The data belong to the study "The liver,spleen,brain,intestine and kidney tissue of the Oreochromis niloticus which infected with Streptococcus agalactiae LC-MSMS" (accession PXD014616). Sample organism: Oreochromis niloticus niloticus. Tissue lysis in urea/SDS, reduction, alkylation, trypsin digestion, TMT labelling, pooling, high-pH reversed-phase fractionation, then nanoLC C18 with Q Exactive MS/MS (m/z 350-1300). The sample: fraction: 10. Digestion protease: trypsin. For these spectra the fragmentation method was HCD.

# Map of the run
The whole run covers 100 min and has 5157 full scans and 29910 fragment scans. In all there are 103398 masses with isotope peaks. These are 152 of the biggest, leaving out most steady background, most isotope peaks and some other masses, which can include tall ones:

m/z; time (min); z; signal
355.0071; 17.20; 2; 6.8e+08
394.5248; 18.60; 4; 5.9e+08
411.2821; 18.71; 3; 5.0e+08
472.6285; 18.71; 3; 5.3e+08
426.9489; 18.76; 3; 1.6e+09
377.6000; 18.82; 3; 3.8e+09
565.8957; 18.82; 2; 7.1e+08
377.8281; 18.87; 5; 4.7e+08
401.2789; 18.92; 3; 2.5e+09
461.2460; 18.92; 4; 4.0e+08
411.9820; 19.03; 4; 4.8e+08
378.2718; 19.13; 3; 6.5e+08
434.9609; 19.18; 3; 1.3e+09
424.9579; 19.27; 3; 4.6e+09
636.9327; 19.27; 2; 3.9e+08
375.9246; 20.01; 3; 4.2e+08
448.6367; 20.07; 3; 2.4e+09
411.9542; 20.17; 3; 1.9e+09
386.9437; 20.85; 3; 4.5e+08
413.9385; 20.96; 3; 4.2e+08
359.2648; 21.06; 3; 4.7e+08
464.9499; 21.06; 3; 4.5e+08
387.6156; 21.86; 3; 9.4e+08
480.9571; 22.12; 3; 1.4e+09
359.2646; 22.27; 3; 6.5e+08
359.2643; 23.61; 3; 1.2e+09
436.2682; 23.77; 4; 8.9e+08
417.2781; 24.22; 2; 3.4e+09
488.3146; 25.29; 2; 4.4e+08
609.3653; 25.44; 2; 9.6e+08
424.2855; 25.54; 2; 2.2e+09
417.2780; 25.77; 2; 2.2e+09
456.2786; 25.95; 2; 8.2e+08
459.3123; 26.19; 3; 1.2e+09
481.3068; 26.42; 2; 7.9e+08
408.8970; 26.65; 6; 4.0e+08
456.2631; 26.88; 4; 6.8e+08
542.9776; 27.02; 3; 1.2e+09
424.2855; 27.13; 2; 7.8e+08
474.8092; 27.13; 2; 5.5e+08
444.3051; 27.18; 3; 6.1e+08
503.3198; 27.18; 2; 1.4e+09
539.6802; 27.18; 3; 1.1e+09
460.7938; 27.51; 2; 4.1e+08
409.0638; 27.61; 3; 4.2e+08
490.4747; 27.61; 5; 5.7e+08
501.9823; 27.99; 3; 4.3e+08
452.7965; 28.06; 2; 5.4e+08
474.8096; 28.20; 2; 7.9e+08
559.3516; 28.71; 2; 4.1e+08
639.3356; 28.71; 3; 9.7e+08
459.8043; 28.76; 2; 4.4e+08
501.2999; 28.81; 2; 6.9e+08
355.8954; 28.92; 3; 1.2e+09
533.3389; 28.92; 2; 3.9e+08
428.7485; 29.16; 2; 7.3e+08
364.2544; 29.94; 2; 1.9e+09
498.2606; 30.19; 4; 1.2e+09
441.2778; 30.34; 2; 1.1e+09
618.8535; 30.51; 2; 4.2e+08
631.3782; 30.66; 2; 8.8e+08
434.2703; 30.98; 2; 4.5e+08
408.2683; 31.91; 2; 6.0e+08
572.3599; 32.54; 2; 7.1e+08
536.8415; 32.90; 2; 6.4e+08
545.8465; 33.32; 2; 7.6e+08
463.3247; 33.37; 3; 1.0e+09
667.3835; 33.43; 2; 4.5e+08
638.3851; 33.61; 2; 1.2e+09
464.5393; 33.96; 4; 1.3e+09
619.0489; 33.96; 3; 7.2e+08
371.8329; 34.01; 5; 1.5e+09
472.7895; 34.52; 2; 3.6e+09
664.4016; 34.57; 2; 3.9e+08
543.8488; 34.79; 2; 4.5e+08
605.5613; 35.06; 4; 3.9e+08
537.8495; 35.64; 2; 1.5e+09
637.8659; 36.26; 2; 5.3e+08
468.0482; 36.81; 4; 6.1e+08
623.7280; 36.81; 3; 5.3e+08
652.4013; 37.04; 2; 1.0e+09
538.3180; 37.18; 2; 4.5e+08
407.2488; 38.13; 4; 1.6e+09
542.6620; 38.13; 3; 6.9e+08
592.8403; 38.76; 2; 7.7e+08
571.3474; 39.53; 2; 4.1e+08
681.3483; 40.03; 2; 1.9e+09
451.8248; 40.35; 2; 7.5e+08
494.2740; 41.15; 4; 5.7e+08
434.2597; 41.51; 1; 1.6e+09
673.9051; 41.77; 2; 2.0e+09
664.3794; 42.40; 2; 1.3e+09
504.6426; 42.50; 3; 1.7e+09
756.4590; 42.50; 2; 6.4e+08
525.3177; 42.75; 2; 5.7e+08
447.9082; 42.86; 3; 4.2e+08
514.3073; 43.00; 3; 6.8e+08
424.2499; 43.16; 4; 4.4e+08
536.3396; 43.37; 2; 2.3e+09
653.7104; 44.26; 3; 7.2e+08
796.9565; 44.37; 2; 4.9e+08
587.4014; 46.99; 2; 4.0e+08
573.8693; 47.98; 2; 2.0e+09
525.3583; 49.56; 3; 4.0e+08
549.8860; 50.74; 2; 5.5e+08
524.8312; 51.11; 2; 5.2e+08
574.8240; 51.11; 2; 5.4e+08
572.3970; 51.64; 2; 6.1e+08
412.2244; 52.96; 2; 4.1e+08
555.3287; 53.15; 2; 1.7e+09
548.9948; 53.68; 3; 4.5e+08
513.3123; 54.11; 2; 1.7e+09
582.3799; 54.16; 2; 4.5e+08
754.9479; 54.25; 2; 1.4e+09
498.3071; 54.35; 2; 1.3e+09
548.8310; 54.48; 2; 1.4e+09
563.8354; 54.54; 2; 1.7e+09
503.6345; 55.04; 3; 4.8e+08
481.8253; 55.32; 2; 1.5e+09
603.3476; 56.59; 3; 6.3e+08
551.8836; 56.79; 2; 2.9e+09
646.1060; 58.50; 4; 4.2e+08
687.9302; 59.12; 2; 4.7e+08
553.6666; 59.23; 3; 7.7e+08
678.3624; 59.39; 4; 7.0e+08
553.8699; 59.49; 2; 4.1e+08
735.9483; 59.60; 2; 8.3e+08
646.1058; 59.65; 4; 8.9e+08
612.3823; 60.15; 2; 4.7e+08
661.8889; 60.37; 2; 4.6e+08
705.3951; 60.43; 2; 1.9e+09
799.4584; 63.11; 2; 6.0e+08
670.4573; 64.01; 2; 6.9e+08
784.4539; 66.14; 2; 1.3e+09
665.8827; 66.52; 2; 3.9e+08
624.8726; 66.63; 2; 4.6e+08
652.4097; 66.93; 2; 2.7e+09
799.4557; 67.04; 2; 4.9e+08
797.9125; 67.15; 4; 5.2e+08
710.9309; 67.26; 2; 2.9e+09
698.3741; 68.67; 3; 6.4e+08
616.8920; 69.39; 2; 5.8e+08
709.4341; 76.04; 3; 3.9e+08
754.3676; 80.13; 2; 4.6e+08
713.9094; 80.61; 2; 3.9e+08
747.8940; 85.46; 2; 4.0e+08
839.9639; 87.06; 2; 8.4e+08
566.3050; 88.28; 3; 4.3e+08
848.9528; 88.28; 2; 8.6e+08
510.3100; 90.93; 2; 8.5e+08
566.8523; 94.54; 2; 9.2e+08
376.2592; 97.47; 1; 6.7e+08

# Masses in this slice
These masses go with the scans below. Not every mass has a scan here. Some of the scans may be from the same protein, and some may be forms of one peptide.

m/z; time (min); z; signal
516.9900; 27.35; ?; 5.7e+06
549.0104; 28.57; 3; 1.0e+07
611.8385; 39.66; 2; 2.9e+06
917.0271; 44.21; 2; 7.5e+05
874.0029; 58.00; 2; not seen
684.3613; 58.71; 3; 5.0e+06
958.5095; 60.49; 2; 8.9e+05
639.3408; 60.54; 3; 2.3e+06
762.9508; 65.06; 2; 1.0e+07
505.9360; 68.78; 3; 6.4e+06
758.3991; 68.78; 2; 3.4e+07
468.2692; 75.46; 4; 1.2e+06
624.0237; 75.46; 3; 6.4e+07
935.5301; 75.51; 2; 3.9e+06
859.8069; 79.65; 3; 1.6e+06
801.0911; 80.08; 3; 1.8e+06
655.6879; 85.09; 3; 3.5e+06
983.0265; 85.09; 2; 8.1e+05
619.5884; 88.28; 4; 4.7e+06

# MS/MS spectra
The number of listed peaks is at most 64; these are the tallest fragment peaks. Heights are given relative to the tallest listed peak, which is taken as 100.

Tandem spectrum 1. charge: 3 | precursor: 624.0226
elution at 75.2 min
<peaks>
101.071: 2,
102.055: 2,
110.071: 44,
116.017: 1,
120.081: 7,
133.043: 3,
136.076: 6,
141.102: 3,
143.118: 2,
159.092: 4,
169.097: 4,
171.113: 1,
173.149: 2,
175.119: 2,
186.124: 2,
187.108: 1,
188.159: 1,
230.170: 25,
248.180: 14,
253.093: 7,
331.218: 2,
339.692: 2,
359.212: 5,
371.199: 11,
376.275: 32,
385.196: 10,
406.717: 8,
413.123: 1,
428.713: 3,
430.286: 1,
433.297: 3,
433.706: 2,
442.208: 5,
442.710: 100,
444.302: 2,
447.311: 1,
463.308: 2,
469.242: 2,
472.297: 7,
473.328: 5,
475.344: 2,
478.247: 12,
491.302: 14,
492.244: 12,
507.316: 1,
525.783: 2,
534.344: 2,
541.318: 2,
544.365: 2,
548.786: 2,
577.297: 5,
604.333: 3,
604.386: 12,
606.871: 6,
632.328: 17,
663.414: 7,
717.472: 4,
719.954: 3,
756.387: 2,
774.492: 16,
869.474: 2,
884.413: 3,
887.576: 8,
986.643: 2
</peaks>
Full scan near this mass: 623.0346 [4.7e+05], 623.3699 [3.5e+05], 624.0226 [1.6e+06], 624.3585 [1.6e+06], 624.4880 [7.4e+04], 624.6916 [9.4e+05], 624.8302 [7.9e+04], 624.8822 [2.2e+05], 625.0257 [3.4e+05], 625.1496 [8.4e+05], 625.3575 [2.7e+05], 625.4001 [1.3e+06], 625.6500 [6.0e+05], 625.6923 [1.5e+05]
Candidate: (+229.16)-EIC(+57.02)HDVLGLLDK(+229.16)
Certainty: near certain, 99%
Ion assignments:
E immonium: 102.055
H immonium: 110.071
C(cam) immonium: 133.043
internal LG-CO: 143.118
internal LG: 171.113
intact tag: 230.170
internal HD: 253.093
a1: 331.218
b1: 359.212
y1: 376.275
b4++: 385.196
internal C(+57.02)HD: 413.123
b5-H2O++: 433.706
b5++: 442.710
a2: 444.302
b2: 472.297
y2: 491.302
b6++: 492.244
b7++: 548.786
b8++: 577.297
a3: 604.333
y3: 604.386
b3: 632.328
y4: 717.472
y5: 774.492
b5: 884.413
y6: 887.576
y7: 986.643

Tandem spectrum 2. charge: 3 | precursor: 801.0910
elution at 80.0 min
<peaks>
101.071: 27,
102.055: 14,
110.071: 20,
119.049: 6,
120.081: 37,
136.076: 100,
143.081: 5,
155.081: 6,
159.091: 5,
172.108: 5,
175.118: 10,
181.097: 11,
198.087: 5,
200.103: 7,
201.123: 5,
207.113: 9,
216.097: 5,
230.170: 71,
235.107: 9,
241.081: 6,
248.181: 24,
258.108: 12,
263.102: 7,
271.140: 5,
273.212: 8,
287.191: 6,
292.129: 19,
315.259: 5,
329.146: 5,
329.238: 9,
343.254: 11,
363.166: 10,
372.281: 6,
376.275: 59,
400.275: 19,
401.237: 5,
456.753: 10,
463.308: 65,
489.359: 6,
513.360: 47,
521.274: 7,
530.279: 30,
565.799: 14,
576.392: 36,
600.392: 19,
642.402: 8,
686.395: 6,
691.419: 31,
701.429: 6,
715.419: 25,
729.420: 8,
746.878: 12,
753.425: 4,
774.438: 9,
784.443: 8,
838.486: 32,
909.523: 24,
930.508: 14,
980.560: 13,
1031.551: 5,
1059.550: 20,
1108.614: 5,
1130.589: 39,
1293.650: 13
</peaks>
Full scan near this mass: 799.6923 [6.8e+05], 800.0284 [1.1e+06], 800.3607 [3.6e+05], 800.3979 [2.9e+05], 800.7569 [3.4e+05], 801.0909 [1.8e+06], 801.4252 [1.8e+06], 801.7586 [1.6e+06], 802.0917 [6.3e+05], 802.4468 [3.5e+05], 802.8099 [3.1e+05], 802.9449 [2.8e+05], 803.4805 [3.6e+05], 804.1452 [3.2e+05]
Candidate: (+229.16)-GIISN(+0.98)SQEAYQAAFDISK(+229.16)
Certainty: near certain, 98%
Ion assignments:
Q immonium: 101.071
E immonium: 102.055
F immonium: 120.081
Y immonium: 136.076
internal AA: 143.081
internal QA-CO: 172.108
internal SQ-H2O: 198.087
internal QA: 200.103
internal IS: 201.123
internal AY-CO: 207.113
internal SQ: 216.097
intact tag: 230.170
internal AY: 235.107
internal QE: 258.108
internal FD: 263.102
internal QAA: 271.140
b1: 287.191
internal YQ: 292.129
internal QEA: 329.146
internal AYQ: 363.166
a2: 372.281
y1: 376.275
b2: 400.275
y2: 463.308
b3: 513.360
y3: 576.392
b4: 600.392
y4: 691.419
b5: 715.419
b6-H2O: 784.443
y5: 838.486
y6: 909.523
b7: 930.508
y7: 980.560
a8: 1031.551
b8: 1059.550
y8: 1108.614
b9: 1130.589
b10: 1293.650

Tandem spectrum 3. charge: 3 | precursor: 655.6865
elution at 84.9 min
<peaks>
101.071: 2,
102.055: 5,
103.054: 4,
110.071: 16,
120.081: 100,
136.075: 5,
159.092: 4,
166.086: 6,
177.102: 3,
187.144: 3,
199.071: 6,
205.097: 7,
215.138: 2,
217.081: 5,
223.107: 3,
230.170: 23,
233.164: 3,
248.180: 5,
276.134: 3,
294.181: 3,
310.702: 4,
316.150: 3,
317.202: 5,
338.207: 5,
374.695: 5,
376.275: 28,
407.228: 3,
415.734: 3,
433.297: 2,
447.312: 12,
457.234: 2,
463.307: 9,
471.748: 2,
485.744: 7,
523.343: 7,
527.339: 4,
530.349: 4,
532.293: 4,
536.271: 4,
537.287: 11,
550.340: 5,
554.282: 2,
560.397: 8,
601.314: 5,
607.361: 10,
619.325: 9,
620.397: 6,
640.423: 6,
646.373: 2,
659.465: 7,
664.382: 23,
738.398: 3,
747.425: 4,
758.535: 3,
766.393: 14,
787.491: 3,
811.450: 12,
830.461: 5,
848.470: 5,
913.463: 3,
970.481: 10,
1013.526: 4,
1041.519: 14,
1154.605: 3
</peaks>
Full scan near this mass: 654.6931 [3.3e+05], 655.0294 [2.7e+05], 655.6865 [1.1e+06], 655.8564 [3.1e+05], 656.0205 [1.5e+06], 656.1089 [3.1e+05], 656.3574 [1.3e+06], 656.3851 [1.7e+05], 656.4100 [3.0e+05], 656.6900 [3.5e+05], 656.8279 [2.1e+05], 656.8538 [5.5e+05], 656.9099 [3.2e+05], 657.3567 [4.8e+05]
Candidate: (+229.16)-SSQSFFGALFGGSSK(+229.16)
Certainty: near certain, 99%
Ion assignments:
Q immonium: 101.071
F immonium: 120.081
internal FG-CO: 177.102
internal FG: 205.097
intact tag: 230.170
internal FGA: 276.134
b1: 317.202
y1: 376.275
y2: 463.307
b3: 532.293
y3: 550.340
b4-H2O: 601.314
y4: 607.361
b4: 619.325
y5-H2O: 646.373
y5: 664.382
a5: 738.398
b5: 766.393
y6: 811.450
b6: 913.463
b7: 970.481
a8: 1013.526
b8: 1041.519
b9: 1154.605

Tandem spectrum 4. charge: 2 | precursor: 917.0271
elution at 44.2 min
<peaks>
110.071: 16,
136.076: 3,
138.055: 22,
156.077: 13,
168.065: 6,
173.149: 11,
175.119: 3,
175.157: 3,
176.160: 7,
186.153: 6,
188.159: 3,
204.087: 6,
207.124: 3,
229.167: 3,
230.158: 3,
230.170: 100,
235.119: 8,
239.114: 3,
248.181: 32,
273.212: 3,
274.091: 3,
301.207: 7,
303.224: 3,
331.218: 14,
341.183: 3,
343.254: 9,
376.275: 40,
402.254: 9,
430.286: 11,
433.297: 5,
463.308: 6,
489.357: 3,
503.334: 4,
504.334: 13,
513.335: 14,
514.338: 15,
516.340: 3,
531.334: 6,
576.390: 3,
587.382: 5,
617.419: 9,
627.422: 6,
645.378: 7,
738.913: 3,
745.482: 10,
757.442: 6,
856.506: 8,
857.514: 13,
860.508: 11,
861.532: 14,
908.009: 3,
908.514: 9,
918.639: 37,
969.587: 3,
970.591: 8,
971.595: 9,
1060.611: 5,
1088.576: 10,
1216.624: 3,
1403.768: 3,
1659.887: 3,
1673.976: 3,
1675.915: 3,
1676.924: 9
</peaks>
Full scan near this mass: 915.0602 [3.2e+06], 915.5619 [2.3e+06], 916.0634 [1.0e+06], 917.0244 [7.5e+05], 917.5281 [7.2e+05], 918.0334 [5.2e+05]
Candidate: (+229.16)-TVTNQTVDQLQK(+229.16)
Certainty: near certain, 99%
Ion assignments:
intact tag: 230.170
a1: 303.224
b1: 331.218
y1: 376.275
b2: 430.286
a3: 503.334
y2: 504.334
b3: 531.334
y3: 617.419
b4: 645.378
y4: 745.482
y5: 860.508
prec-NH3++: 908.514
y7: 1060.611
b8: 1088.576
y10: 1403.768

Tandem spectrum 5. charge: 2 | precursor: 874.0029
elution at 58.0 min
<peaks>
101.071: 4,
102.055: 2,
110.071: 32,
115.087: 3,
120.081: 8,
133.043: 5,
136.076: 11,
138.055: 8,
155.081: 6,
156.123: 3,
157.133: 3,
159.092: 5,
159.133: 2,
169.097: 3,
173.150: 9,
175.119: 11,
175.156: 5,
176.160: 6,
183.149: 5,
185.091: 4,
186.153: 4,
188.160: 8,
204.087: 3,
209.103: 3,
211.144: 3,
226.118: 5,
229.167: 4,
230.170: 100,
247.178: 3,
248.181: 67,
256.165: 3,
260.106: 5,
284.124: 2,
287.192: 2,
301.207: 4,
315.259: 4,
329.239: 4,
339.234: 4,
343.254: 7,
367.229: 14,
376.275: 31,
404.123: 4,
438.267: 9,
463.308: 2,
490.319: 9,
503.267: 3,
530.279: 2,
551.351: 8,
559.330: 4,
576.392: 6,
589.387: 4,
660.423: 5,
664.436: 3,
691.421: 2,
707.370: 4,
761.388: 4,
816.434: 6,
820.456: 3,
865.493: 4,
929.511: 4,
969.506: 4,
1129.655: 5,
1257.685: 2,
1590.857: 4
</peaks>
Candidate: (+229.16)-LSEEQLSAAVNK(+229.16)
Certainty: near certain, 99%
Ion assignments:
Q immonium: 101.071
E immonium: 102.055
intact tag: 230.170
a1: 315.259
b1: 343.254
y1: 376.275
y2: 490.319
b3: 559.330
y3: 589.387
y4: 660.423
b5: 816.434
prec-NH3++: 865.493
b6: 929.511
b10: 1257.685
Likely also present: (+229.16)-HALIIYDDLSK(+229.16), 2+, precursor 873.51. Ions: b2 438.267, y2 463.308, b3 551.351, y3 576.392, b4 664.436, y4 691.421, y6 969.506

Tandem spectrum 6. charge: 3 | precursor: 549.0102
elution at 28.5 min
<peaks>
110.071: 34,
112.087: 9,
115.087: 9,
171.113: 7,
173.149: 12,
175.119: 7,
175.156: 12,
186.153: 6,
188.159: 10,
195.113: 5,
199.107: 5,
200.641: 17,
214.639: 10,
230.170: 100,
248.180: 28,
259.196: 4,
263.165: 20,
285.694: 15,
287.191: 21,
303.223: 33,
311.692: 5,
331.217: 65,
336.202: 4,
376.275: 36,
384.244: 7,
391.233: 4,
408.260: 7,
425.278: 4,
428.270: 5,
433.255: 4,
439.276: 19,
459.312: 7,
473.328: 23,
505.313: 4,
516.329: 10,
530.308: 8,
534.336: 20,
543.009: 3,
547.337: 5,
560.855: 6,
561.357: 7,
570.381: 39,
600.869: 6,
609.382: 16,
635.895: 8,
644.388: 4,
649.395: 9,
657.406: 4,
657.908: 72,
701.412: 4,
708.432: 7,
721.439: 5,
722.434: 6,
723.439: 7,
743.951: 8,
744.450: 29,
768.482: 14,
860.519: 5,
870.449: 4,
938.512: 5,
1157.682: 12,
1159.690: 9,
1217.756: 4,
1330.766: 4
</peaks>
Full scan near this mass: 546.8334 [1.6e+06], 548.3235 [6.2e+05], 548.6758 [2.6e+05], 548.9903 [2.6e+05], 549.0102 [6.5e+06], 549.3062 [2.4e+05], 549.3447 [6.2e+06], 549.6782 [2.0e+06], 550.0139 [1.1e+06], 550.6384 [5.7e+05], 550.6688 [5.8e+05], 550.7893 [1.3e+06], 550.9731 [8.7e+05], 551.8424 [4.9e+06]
Candidate: (+229.16)-TPPPVRPTPPK(+229.16)
Certainty: near certain, 99%
Ion assignments:
R-NH3 immonium: 112.087
internal PT-CO: 171.113
internal PP: 195.113
internal PT: 199.107
intact tag: 230.170
y3++: 285.694
a1: 303.223
b1: 331.217
y1: 376.275
internal PPPV: 391.233
b2: 428.270
b6++: 439.276
y2: 473.328
prec-H2O+++: 543.009
internal PPPVR: 547.337
y8++: 560.855
y8++ iso1: 561.357
y3: 570.381
y9-NH3++: 600.869
y9++: 609.382
internal PPPVRP: 644.388
y10-NH3++: 649.395
y10++: 657.908
b5: 721.439
y5: 768.482
b6-NH3: 860.519
y9: 1217.756

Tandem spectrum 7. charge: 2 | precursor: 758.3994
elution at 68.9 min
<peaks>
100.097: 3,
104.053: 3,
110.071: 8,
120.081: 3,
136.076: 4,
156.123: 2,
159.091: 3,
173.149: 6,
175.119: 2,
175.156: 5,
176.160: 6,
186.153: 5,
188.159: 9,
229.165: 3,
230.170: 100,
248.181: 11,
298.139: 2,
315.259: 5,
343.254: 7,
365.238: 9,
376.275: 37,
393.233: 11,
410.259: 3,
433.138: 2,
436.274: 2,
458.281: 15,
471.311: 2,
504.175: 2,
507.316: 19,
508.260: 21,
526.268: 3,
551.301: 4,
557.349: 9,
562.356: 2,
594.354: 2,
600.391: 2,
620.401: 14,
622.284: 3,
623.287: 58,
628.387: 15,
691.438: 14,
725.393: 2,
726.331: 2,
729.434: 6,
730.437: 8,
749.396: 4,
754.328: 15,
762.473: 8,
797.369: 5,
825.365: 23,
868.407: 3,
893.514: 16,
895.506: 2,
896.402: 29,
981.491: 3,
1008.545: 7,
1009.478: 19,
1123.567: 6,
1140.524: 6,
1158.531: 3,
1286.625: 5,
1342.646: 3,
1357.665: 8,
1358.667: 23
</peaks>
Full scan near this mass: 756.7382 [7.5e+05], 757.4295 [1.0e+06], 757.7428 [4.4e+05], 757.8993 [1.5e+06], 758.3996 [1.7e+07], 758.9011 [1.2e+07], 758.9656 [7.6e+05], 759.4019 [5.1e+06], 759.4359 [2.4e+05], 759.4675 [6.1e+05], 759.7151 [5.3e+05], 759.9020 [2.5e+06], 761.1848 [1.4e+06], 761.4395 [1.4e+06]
Candidate: (+229.16)-YDDMAALMK(+229.16)
Certainty: near certain, 99%
Ion assignments:
M immonium: 104.053
Y immonium: 136.076
intact tag: 230.170
a1: 365.238
y1: 376.275
b1: 393.233
internal DDMA: 433.138
y2: 507.316
b2: 508.260
y3: 620.401
b3: 623.287
y4: 691.438
a4: 726.331
prec-H2O++: 749.396
b4: 754.328
y5: 762.473
a5: 797.369
b5: 825.365
a6: 868.407
y6: 893.514
b6: 896.402
a7: 981.491
y7: 1008.545
b7: 1009.478
y8: 1123.567
b8: 1140.524

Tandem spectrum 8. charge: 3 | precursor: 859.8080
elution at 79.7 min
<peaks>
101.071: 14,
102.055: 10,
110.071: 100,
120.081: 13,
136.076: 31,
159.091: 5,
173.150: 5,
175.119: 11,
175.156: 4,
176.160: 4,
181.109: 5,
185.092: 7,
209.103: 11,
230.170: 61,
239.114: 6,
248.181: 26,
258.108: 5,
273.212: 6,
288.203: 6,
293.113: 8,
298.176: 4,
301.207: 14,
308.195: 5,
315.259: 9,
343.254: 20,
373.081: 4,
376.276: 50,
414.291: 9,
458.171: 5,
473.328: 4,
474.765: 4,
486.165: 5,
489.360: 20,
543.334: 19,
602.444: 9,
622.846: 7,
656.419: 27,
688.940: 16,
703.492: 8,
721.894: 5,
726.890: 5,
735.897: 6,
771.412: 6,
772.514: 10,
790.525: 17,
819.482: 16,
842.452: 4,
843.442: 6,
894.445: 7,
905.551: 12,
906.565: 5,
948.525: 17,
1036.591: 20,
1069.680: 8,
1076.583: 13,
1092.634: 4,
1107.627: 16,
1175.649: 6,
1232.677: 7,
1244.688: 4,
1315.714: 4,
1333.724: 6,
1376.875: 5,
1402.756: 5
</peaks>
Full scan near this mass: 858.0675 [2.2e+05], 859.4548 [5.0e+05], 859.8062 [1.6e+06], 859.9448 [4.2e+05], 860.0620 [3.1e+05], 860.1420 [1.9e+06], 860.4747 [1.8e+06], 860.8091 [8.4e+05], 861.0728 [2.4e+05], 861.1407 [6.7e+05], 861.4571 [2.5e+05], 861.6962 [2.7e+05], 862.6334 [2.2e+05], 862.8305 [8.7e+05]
Candidate: (+229.16)-AIEIYEQVGTHAMDSTLLK(+229.16)
Certainty: near certain, 99%
Ion assignments:
Q immonium: 101.071
E immonium: 102.055
H immonium: 110.071
Y immonium: 136.076
internal HA-CO: 181.109
internal HA: 209.103
intact tag: 230.170
internal TH: 239.114
internal EQ: 258.108
a1: 273.212
internal YE: 293.113
b1: 301.207
y1: 376.276
b2: 414.291
y2: 489.360
b3: 543.334
y3: 602.444
y9++: 622.846
b4: 656.419
y4: 703.492
b11-H2O++: 726.890
b11++: 735.897
b12++: 771.412
y5-H2O: 772.514
y5: 790.525
b5: 819.482
b14++: 894.445
y6: 905.551
b6: 948.525
y7: 1036.591
b7: 1076.583
y8: 1107.627
b8: 1175.649
b9: 1232.677
y9: 1244.688
b10-H2O: 1315.714
b10: 1333.724
y11: 1402.756

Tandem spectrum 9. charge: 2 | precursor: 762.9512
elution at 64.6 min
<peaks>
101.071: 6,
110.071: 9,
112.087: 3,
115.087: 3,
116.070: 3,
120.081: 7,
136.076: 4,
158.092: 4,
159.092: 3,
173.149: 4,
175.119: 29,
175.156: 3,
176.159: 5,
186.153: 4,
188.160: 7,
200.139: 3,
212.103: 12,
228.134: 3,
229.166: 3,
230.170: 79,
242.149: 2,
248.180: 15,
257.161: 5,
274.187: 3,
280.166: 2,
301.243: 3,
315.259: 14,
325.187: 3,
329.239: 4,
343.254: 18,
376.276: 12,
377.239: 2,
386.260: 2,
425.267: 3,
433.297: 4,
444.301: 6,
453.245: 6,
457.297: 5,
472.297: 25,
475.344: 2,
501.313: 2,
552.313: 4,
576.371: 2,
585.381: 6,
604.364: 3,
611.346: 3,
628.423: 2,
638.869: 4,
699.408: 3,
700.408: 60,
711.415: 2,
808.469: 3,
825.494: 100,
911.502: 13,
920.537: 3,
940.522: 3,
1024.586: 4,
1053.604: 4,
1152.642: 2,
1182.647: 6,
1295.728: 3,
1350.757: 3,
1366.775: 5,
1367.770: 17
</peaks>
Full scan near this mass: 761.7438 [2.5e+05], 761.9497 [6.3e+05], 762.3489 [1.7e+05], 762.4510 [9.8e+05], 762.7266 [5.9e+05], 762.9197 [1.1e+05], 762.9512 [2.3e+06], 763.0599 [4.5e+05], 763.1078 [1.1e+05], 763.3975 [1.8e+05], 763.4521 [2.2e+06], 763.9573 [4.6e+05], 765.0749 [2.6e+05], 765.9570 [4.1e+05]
Candidate: (+229.16)-VGAFPSNFVK(+229.16) isolated at M+1
Certainty: likely, 70%
Ion assignments:
F immonium: 120.081
intact tag: 230.170
a1: 301.243
b1: 329.239
y1: 376.276
b2: 386.260
b3: 457.297
y2: 475.344
a4: 576.371
b4: 604.364
y6: 920.537

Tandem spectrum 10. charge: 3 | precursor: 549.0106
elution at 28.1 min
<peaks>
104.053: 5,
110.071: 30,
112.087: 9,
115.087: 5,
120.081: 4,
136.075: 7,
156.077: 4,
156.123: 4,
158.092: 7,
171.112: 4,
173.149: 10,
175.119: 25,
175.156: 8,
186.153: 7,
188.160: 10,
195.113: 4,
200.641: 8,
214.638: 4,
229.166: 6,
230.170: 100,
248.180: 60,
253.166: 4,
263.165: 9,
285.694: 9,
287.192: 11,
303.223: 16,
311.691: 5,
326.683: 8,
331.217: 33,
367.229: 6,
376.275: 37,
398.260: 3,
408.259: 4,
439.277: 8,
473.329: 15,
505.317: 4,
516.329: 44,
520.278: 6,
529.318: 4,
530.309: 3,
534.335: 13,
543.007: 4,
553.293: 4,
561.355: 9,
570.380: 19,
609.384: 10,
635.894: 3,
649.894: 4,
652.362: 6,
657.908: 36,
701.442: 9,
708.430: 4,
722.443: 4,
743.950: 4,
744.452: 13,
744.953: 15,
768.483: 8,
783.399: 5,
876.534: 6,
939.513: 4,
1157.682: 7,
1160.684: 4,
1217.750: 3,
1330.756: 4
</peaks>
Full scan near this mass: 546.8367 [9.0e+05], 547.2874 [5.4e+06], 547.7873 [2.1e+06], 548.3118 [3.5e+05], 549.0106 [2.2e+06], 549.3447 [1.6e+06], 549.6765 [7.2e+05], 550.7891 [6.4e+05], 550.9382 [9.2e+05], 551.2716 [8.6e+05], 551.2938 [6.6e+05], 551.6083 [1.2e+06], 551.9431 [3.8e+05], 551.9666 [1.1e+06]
The same precursor as scan 6 and at about the same time. Recurring here: that scan's y1, y2, y3, y3++, y5, y9, y9++ and y10++.
Candidate: (+229.16)-TPPPVRPTPPK(+229.16)
Certainty: near certain, 99%
Ion assignments:
R-NH3 immonium: 112.087
intact tag: 230.170
y3++: 285.694
a1: 303.223
b1: 331.217
y1: 376.275
b6++: 439.277
y2: 473.329
b8-H2O++: 529.318
prec-H2O+++: 543.007
y3: 570.380
y9++: 609.384
y10++: 657.908
y5: 768.483
y9: 1217.750

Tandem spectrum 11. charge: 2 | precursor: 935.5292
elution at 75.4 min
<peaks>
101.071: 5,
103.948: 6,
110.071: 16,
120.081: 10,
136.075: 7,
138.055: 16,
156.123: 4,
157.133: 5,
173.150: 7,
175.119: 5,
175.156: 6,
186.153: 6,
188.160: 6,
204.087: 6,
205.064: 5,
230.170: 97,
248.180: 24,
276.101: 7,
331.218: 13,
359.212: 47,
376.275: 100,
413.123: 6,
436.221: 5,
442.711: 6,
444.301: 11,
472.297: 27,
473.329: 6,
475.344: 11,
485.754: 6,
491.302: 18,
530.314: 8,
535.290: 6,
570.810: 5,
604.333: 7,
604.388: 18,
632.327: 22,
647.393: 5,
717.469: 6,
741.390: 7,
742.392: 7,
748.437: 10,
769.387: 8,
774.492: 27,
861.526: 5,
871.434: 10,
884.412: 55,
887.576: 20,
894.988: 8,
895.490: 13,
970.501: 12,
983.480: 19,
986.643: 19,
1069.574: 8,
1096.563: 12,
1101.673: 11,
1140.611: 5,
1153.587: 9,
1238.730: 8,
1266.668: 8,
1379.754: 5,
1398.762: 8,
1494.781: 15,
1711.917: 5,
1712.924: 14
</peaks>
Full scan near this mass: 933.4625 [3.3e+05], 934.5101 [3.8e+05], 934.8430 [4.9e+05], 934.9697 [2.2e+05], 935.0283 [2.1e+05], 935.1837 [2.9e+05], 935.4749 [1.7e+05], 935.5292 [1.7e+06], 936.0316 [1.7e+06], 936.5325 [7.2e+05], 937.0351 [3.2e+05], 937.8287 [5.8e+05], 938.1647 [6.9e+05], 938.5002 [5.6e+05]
The same neutral mass as scan 1, in a different charge state and at about the same time. Recurring here: scan 1's b5, y1, y2, y3, y4, y5, y6 and y7.
Candidate: (+229.16)-EIC(+57.02)HDVLGLLDK(+229.16)
Certainty: near certain, 99%
Ion assignments:
H immonium: 110.071
intact tag: 230.170
a1: 331.218
b1: 359.212
y1: 376.275
internal C(+57.02)HD: 413.123
a2: 444.301
b2: 472.297
y2: 491.302
a3: 604.333
y3: 604.388
b3: 632.327
y4: 717.469
a4: 741.390
b4: 769.387
y5: 774.492
b5: 884.412
y6: 887.576
b6: 983.480
y7: 986.643
b7: 1096.563
y8: 1101.673
b8: 1153.587
y9: 1238.730
b9: 1266.668
b10: 1379.754
y10: 1398.762
b11: 1494.781

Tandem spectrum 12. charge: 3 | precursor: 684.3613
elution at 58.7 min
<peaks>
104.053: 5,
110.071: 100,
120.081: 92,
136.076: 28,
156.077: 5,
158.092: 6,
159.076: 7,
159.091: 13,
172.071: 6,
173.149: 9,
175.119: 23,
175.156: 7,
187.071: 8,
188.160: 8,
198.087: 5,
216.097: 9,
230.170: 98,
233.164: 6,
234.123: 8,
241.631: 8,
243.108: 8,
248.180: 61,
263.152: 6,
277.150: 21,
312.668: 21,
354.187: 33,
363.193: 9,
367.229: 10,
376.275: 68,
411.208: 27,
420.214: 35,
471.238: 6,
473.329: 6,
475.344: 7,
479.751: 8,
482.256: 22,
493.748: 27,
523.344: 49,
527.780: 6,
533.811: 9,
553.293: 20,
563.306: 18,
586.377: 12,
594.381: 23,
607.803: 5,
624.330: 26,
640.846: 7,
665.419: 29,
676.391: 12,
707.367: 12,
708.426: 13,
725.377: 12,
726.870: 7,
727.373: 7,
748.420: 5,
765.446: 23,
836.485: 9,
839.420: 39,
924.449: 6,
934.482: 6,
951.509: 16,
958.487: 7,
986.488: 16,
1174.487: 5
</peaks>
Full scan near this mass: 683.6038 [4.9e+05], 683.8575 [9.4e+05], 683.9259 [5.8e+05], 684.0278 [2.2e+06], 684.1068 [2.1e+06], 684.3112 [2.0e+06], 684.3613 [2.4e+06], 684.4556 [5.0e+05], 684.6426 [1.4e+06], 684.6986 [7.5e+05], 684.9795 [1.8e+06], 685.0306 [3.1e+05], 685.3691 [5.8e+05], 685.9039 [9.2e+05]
Candidate: (+229.16)-HDAATNFIDAGNAFK(+229.16) isolated at M+1
Certainty: near certain, 99%
Ion assignments:
H immonium: 110.071
F immonium: 120.081
internal DA-CO: 159.076
internal GN: 172.071
internal DA: 187.071
internal TN-H2O: 198.087
internal TN: 216.097
intact tag: 230.170
b2++: 241.631
internal AGN: 243.108
b3++: 277.150
b4++: 312.668
b5-H2O++: 354.187
b5++: 363.193
b1: 367.229
y1: 376.275
b6-H2O++: 411.208
b6++: 420.214
b2: 482.256
b7++: 493.748
y2: 523.344
b3: 553.293
y3: 594.381
b9++: 607.803
b4: 624.330
b5-H2O: 707.367
y4: 708.426
b5: 725.377
y5-NH3: 748.420
y5: 765.446
y6: 836.485
b6: 839.420
y7-NH3: 934.482
y7: 951.509
b7: 986.488

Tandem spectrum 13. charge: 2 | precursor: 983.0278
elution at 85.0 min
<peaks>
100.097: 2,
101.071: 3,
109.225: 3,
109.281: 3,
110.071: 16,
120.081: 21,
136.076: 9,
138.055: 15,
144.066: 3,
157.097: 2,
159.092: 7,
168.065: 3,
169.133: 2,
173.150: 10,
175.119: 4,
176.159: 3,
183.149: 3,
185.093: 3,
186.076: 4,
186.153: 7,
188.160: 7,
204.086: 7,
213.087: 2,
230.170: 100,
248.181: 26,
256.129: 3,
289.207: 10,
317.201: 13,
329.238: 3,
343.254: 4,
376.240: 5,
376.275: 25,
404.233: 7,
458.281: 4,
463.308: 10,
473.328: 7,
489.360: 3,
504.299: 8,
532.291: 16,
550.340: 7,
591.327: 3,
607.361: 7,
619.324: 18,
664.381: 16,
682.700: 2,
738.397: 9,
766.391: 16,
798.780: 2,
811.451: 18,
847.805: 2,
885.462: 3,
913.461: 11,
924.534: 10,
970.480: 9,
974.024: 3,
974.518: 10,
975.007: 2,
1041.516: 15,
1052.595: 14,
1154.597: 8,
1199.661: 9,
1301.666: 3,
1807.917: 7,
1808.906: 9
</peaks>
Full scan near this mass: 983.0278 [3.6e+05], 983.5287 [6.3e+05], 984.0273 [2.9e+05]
Same neutral mass as scan 3, in a different charge state and at about the same time. Recurring here: scan 3's b8, b9, y1, y2, y3, y4, y5 and y6.
Candidate: (+229.16)-SSQSFFGALFGGSSK(+229.16)
Certainty: near certain, 99%
Ion assignments:
Q immonium: 101.071
F immonium: 120.081
intact tag: 230.170
a1: 289.207
b1: 317.201
a2: 376.240
y1: 376.275
b2: 404.233
y2: 463.308
a3: 504.299
b3: 532.291
y3: 550.340
y10-H2O++: 591.327
y4: 607.361
b4: 619.324
y5: 664.381
a5: 738.397
b5: 766.391
y6: 811.451
a6: 885.462
b6: 913.461
y7: 924.534
b7: 970.480
prec-H2O++: 974.024
prec-NH3++: 974.518
b8: 1041.516
y9: 1052.595
b9: 1154.597
y10: 1199.661
b10: 1301.666

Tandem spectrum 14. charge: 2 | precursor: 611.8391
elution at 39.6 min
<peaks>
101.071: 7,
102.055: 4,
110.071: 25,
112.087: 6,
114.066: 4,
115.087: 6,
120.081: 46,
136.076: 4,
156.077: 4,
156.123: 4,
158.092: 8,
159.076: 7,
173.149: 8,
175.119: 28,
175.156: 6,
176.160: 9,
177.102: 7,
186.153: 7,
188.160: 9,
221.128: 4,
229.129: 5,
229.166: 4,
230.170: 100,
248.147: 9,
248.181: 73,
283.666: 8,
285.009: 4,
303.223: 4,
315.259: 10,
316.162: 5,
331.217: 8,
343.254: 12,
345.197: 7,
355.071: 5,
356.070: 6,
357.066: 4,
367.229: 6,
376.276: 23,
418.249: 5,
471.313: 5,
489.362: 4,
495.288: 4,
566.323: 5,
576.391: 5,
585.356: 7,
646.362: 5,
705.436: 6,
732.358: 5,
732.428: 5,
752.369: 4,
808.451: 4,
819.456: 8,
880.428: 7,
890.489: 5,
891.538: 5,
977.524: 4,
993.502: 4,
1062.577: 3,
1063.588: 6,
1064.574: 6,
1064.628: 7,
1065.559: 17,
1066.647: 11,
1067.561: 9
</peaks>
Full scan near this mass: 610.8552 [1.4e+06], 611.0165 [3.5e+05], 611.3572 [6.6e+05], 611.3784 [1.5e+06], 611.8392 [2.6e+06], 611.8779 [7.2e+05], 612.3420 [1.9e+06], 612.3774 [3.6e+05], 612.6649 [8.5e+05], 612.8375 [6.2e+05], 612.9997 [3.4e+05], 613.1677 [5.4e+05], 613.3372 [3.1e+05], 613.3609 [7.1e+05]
Candidate: (+229.16)-LQNFSASAR
Certainty: near certain, 99%
Ion assignments:
Q immonium: 101.071
R-NH3 immonium: 112.087
F immonium: 120.081
y1-NH3: 158.092
y1: 175.119
y2-NH3: 229.129
intact tag: 230.170
a1: 315.259
y3-NH3: 316.162
b1: 343.254
b2: 471.313
b3: 585.356
b4: 732.428
y7: 752.369
b5: 819.456
y8: 880.428
b6: 890.489
b7: 977.524

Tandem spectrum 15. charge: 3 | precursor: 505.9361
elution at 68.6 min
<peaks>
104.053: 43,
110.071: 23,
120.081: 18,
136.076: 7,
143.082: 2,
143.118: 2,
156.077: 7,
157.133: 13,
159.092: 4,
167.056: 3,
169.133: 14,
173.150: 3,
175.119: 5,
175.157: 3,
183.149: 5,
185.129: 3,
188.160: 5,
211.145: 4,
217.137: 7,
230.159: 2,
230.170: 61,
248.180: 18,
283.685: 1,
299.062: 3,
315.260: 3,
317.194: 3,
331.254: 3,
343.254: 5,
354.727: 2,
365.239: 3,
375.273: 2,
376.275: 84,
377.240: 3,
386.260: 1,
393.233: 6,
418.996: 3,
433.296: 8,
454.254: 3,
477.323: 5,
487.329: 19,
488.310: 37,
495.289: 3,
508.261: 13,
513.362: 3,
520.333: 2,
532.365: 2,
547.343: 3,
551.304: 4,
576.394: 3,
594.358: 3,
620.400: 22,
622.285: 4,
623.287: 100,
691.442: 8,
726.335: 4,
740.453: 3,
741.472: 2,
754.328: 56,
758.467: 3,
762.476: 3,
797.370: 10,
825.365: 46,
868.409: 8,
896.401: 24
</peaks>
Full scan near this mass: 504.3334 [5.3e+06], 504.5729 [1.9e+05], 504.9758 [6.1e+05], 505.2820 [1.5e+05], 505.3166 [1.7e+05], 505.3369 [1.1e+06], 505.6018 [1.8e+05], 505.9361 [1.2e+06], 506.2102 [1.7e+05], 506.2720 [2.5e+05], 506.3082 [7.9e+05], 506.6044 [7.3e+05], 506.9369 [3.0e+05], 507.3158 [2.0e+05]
The same neutral mass as scan 7, at another charge and at about the same time. Shared peaks include that scan's b3, b4, b5, b6, y1, y3, y4 and y5.
Candidate: (+229.16)-YDDMAALMK(+229.16)
Certainty: near certain, 99%
Ion assignments:
M immonium: 104.053
Y immonium: 136.076
internal AA: 143.082
internal AL-CO: 157.133
internal AL: 185.129
intact tag: 230.170
a1: 365.239
y1: 376.275
b1: 393.233
b2: 508.261
y3: 620.400
b3: 623.287
y4: 691.442
a4: 726.335
b4: 754.328
y5: 762.476
a5: 797.370
b5: 825.365
a6: 868.409
b6: 896.401

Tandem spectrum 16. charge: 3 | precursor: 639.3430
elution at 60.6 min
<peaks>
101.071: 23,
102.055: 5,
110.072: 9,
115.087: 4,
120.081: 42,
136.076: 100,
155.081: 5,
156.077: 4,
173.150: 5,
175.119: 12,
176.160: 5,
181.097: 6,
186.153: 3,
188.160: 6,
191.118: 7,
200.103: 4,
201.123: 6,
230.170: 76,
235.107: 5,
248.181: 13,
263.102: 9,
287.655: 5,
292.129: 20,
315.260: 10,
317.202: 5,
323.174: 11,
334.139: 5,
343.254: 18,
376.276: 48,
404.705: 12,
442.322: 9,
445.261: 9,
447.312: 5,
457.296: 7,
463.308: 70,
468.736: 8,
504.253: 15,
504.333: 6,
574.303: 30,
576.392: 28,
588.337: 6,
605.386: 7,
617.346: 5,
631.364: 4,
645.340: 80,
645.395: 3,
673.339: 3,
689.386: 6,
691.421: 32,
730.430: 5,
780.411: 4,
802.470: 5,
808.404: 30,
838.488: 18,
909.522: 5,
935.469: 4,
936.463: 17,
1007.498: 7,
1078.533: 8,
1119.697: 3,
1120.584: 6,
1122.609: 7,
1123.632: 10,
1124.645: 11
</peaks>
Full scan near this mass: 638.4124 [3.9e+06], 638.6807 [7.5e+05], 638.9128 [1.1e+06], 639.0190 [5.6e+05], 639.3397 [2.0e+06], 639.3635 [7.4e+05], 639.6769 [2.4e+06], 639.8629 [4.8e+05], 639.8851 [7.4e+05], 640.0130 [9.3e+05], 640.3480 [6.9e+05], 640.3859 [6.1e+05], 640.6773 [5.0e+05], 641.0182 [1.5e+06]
Compared with scan 2, the neutral mass is about 485.24 Da lighter. Shared peaks include scan 2's y1, y2, y3, y4, y5 and y6. Moved by the same mass: scan 2's b7 to 445.261 (b2 here), b8 to 574.303 (b3 here), b9 to 645.340 (b4 here), b10 to 808.404 (b5 here).
Candidate: (+229.16)-SQEAYQAAFDISK(+229.16)
Certainty: near certain, 99%
Ion assignments:
Q immonium: 101.071
E immonium: 102.055
F immonium: 120.081
Y immonium: 136.076
internal QA: 200.103
internal IS: 201.123
intact tag: 230.170
internal AY: 235.107
internal FD: 263.102
internal YQ: 292.129
b1: 317.202
internal AFD: 334.139
y1: 376.276
b2: 445.261
y2: 463.308
b3: 574.303
y3: 576.392
a4: 617.346
b4: 645.340
y4: 691.421
a5: 780.411
b5: 808.404
y5: 838.488
y6: 909.522
b6: 936.463
b7: 1007.498
b8: 1078.533

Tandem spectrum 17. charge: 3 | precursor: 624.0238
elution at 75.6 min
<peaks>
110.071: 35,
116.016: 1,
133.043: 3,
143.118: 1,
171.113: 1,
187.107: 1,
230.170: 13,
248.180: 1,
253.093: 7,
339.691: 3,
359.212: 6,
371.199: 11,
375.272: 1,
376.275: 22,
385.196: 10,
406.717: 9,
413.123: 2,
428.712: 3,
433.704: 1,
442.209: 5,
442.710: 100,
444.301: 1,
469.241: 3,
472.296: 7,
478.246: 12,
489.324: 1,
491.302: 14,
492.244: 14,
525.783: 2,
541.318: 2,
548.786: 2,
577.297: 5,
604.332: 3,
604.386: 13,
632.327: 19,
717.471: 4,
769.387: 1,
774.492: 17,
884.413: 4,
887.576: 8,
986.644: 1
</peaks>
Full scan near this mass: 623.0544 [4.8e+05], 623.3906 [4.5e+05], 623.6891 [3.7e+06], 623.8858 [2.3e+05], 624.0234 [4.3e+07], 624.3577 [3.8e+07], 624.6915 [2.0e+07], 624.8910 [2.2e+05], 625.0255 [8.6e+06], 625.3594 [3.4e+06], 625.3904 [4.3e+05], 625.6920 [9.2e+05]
Same precursor as scan 1 and at about the same time. Shared peaks include that scan's b8++, y1, y2, y3, y4, y5, y6 and y7.
Candidate: (+229.16)-EIC(+57.02)HDVLGLLDK(+229.16)
Certainty: near certain, 99%
Ion assignments:
H immonium: 110.071
C(cam) immonium: 133.043
internal LG-CO: 143.118
internal LG: 171.113
intact tag: 230.170
internal HD: 253.093
b1: 359.212
y1: 376.275
b4++: 385.196
internal C(+57.02)HD: 413.123
b5-H2O++: 433.704
b5++: 442.710
a2: 444.301
b2: 472.296
y2: 491.302
b6++: 492.244
b7++: 548.786
b8++: 577.297
a3: 604.332
y3: 604.386
b3: 632.327
y4: 717.471
b4: 769.387
y5: 774.492
b5: 884.413
y6: 887.576
y7: 986.644

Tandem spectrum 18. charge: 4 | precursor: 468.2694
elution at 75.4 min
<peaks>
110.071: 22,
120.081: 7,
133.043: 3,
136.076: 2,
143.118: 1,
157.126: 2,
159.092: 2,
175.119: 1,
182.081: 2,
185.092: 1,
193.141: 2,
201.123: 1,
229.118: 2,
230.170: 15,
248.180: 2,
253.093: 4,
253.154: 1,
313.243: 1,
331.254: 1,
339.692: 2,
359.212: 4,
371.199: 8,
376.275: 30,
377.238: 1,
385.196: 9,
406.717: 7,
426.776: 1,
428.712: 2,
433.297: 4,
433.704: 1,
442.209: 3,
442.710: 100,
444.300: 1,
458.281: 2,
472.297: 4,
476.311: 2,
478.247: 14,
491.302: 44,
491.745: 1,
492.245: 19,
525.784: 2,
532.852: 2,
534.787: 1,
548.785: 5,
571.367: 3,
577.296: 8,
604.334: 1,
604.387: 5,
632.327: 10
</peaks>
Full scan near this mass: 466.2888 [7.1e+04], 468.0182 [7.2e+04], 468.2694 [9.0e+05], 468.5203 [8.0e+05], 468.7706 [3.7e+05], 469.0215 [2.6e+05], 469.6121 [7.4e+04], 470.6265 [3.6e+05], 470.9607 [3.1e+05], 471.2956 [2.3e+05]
Same neutral mass as scan 17, in a different charge state and at about the same time. Shared peaks include scan 17's b4++, b5++, b6++, b7++, b8++, y1, y2 and y3.
Candidate: (+229.16)-EIC(+57.02)HDVLGLLDK(+229.16)
Certainty: near certain, 99%
Ion assignments:
H immonium: 110.071
C(cam) immonium: 133.043
internal LD-CO: 201.123
internal LD: 229.118
intact tag: 230.170
internal HD: 253.093
b1: 359.212
y1: 376.275
b4++: 385.196
b5-H2O++: 433.704
b5++: 442.710
b2: 472.297
y2: 491.302
b6++: 492.245
b7++: 548.785
b8++: 577.296
a3: 604.334
y3: 604.387
b3: 632.327

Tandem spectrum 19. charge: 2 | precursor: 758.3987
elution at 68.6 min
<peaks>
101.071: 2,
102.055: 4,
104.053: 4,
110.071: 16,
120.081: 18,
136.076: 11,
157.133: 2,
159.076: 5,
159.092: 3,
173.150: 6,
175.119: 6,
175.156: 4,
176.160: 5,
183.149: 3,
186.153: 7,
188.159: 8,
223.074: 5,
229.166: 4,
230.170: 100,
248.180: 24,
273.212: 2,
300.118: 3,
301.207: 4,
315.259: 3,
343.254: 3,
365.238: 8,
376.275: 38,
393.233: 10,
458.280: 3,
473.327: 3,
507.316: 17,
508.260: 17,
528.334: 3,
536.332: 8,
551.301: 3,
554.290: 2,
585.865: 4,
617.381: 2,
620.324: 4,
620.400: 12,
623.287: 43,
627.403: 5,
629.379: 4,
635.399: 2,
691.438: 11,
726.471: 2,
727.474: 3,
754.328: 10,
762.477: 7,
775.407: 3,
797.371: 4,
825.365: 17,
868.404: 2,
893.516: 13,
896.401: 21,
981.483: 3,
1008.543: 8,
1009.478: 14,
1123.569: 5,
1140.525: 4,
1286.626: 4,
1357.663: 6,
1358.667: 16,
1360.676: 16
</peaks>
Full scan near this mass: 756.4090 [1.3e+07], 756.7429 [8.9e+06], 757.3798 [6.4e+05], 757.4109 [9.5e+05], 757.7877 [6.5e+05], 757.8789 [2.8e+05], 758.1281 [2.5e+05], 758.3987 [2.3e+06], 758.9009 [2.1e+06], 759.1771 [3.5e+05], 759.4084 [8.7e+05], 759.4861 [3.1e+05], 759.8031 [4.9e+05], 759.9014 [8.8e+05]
Same precursor as scan 7 and at about the same time. The peaks in common include scan 7's y1, y2, y3, y4, y5, y6, y7 and y8.
Candidate: (+229.16)-YDDMAALMK(+229.16)
Certainty: near certain, 99%
Ion assignments:
M immonium: 104.053
Y immonium: 136.076
intact tag: 230.170
a1: 365.238
y1: 376.275
b1: 393.233
y2: 507.316
b2: 508.260
y3: 620.400
b3: 623.287
y4: 691.438
b4: 754.328
y5: 762.477
a5: 797.371
b5: 825.365
a6: 868.404
y6: 893.516
b6: 896.401
y7: 1008.543
b7: 1009.478
y8: 1123.569
b8: 1140.525

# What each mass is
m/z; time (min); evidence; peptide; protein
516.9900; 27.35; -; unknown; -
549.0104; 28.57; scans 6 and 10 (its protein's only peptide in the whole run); (+229.16)-TPPPVRPTPPK(+229.16); sh3d21 (rests on one peptide)
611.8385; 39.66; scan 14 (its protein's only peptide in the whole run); (+229.16)-LQNFSASAR; Parvalbumin (I3KV11) (rests on one peptide)
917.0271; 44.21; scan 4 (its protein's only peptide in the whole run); (+229.16)-TVTNQTVDQLQK(+229.16); MPP1 (rests on one peptide)
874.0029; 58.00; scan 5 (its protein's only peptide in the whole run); (+229.16)-LSEEQLSAAVNK(+229.16); ARPIN (rests on one peptide)
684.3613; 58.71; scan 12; (+229.16)-HDAATNFIDAGNAFK(+229.16) isolated at M+1; NAPA
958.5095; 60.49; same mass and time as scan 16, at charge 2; (+229.16)-SQEAYQAAFDISK(+229.16); 14-3-3 domain-containing protein (I3JIH8)
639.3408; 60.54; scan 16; (+229.16)-SQEAYQAAFDISK(+229.16); 14-3-3 domain-containing protein (I3JIH8)
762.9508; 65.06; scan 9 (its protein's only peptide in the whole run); (+229.16)-VGAFPSNFVK(+229.16) isolated at M+1 (uncertain); sh3d21, if the peptide is right (rests on one peptide)
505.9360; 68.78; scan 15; (+229.16)-YDDMAALMK(+229.16); 14-3-3 domain-containing protein (I3JIH8)
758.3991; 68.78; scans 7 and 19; (+229.16)-YDDMAALMK(+229.16); 14-3-3 domain-containing protein (I3JIH8)
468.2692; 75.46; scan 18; (+229.16)-EIC(+57.02)HDVLGLLDK(+229.16); 14-3-3 domain-containing protein (I3JIH8)
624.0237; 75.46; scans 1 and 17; (+229.16)-EIC(+57.02)HDVLGLLDK(+229.16); 14-3-3 domain-containing protein (I3JIH8)
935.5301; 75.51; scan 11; (+229.16)-EIC(+57.02)HDVLGLLDK(+229.16); 14-3-3 domain-containing protein (I3JIH8)
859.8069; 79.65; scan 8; (+229.16)-AIEIYEQVGTHAMDSTLLK(+229.16); NAPA
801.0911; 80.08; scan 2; (+229.16)-GIISN(+0.98)SQEAYQAAFDISK(+229.16); 14-3-3 domain-containing protein (I3JIH8)
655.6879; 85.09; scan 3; (+229.16)-SSQSFFGALFGGSSK(+229.16); NAPA
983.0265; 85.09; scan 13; (+229.16)-SSQSFFGALFGGSSK(+229.16); NAPA
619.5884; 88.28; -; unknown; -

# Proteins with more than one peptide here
- Scans 1, 2, 7, 11, 15, 16, 17, 18 and 19: 4 peptides of 14-3-3 domain-containing protein (LOC100691663, I3JIH8). These scans cover residues 22-30, 95-106 and 143-160 of its 246 residues.
- Scans 3, 8, 12 and 13: 3 peptides of N-ethylmaleimide-sensitive factor attachment protein, alpha b (NAPA, I3J899). These scans cover residues 35-49, 91-105 and 193-211 of its 307 residues.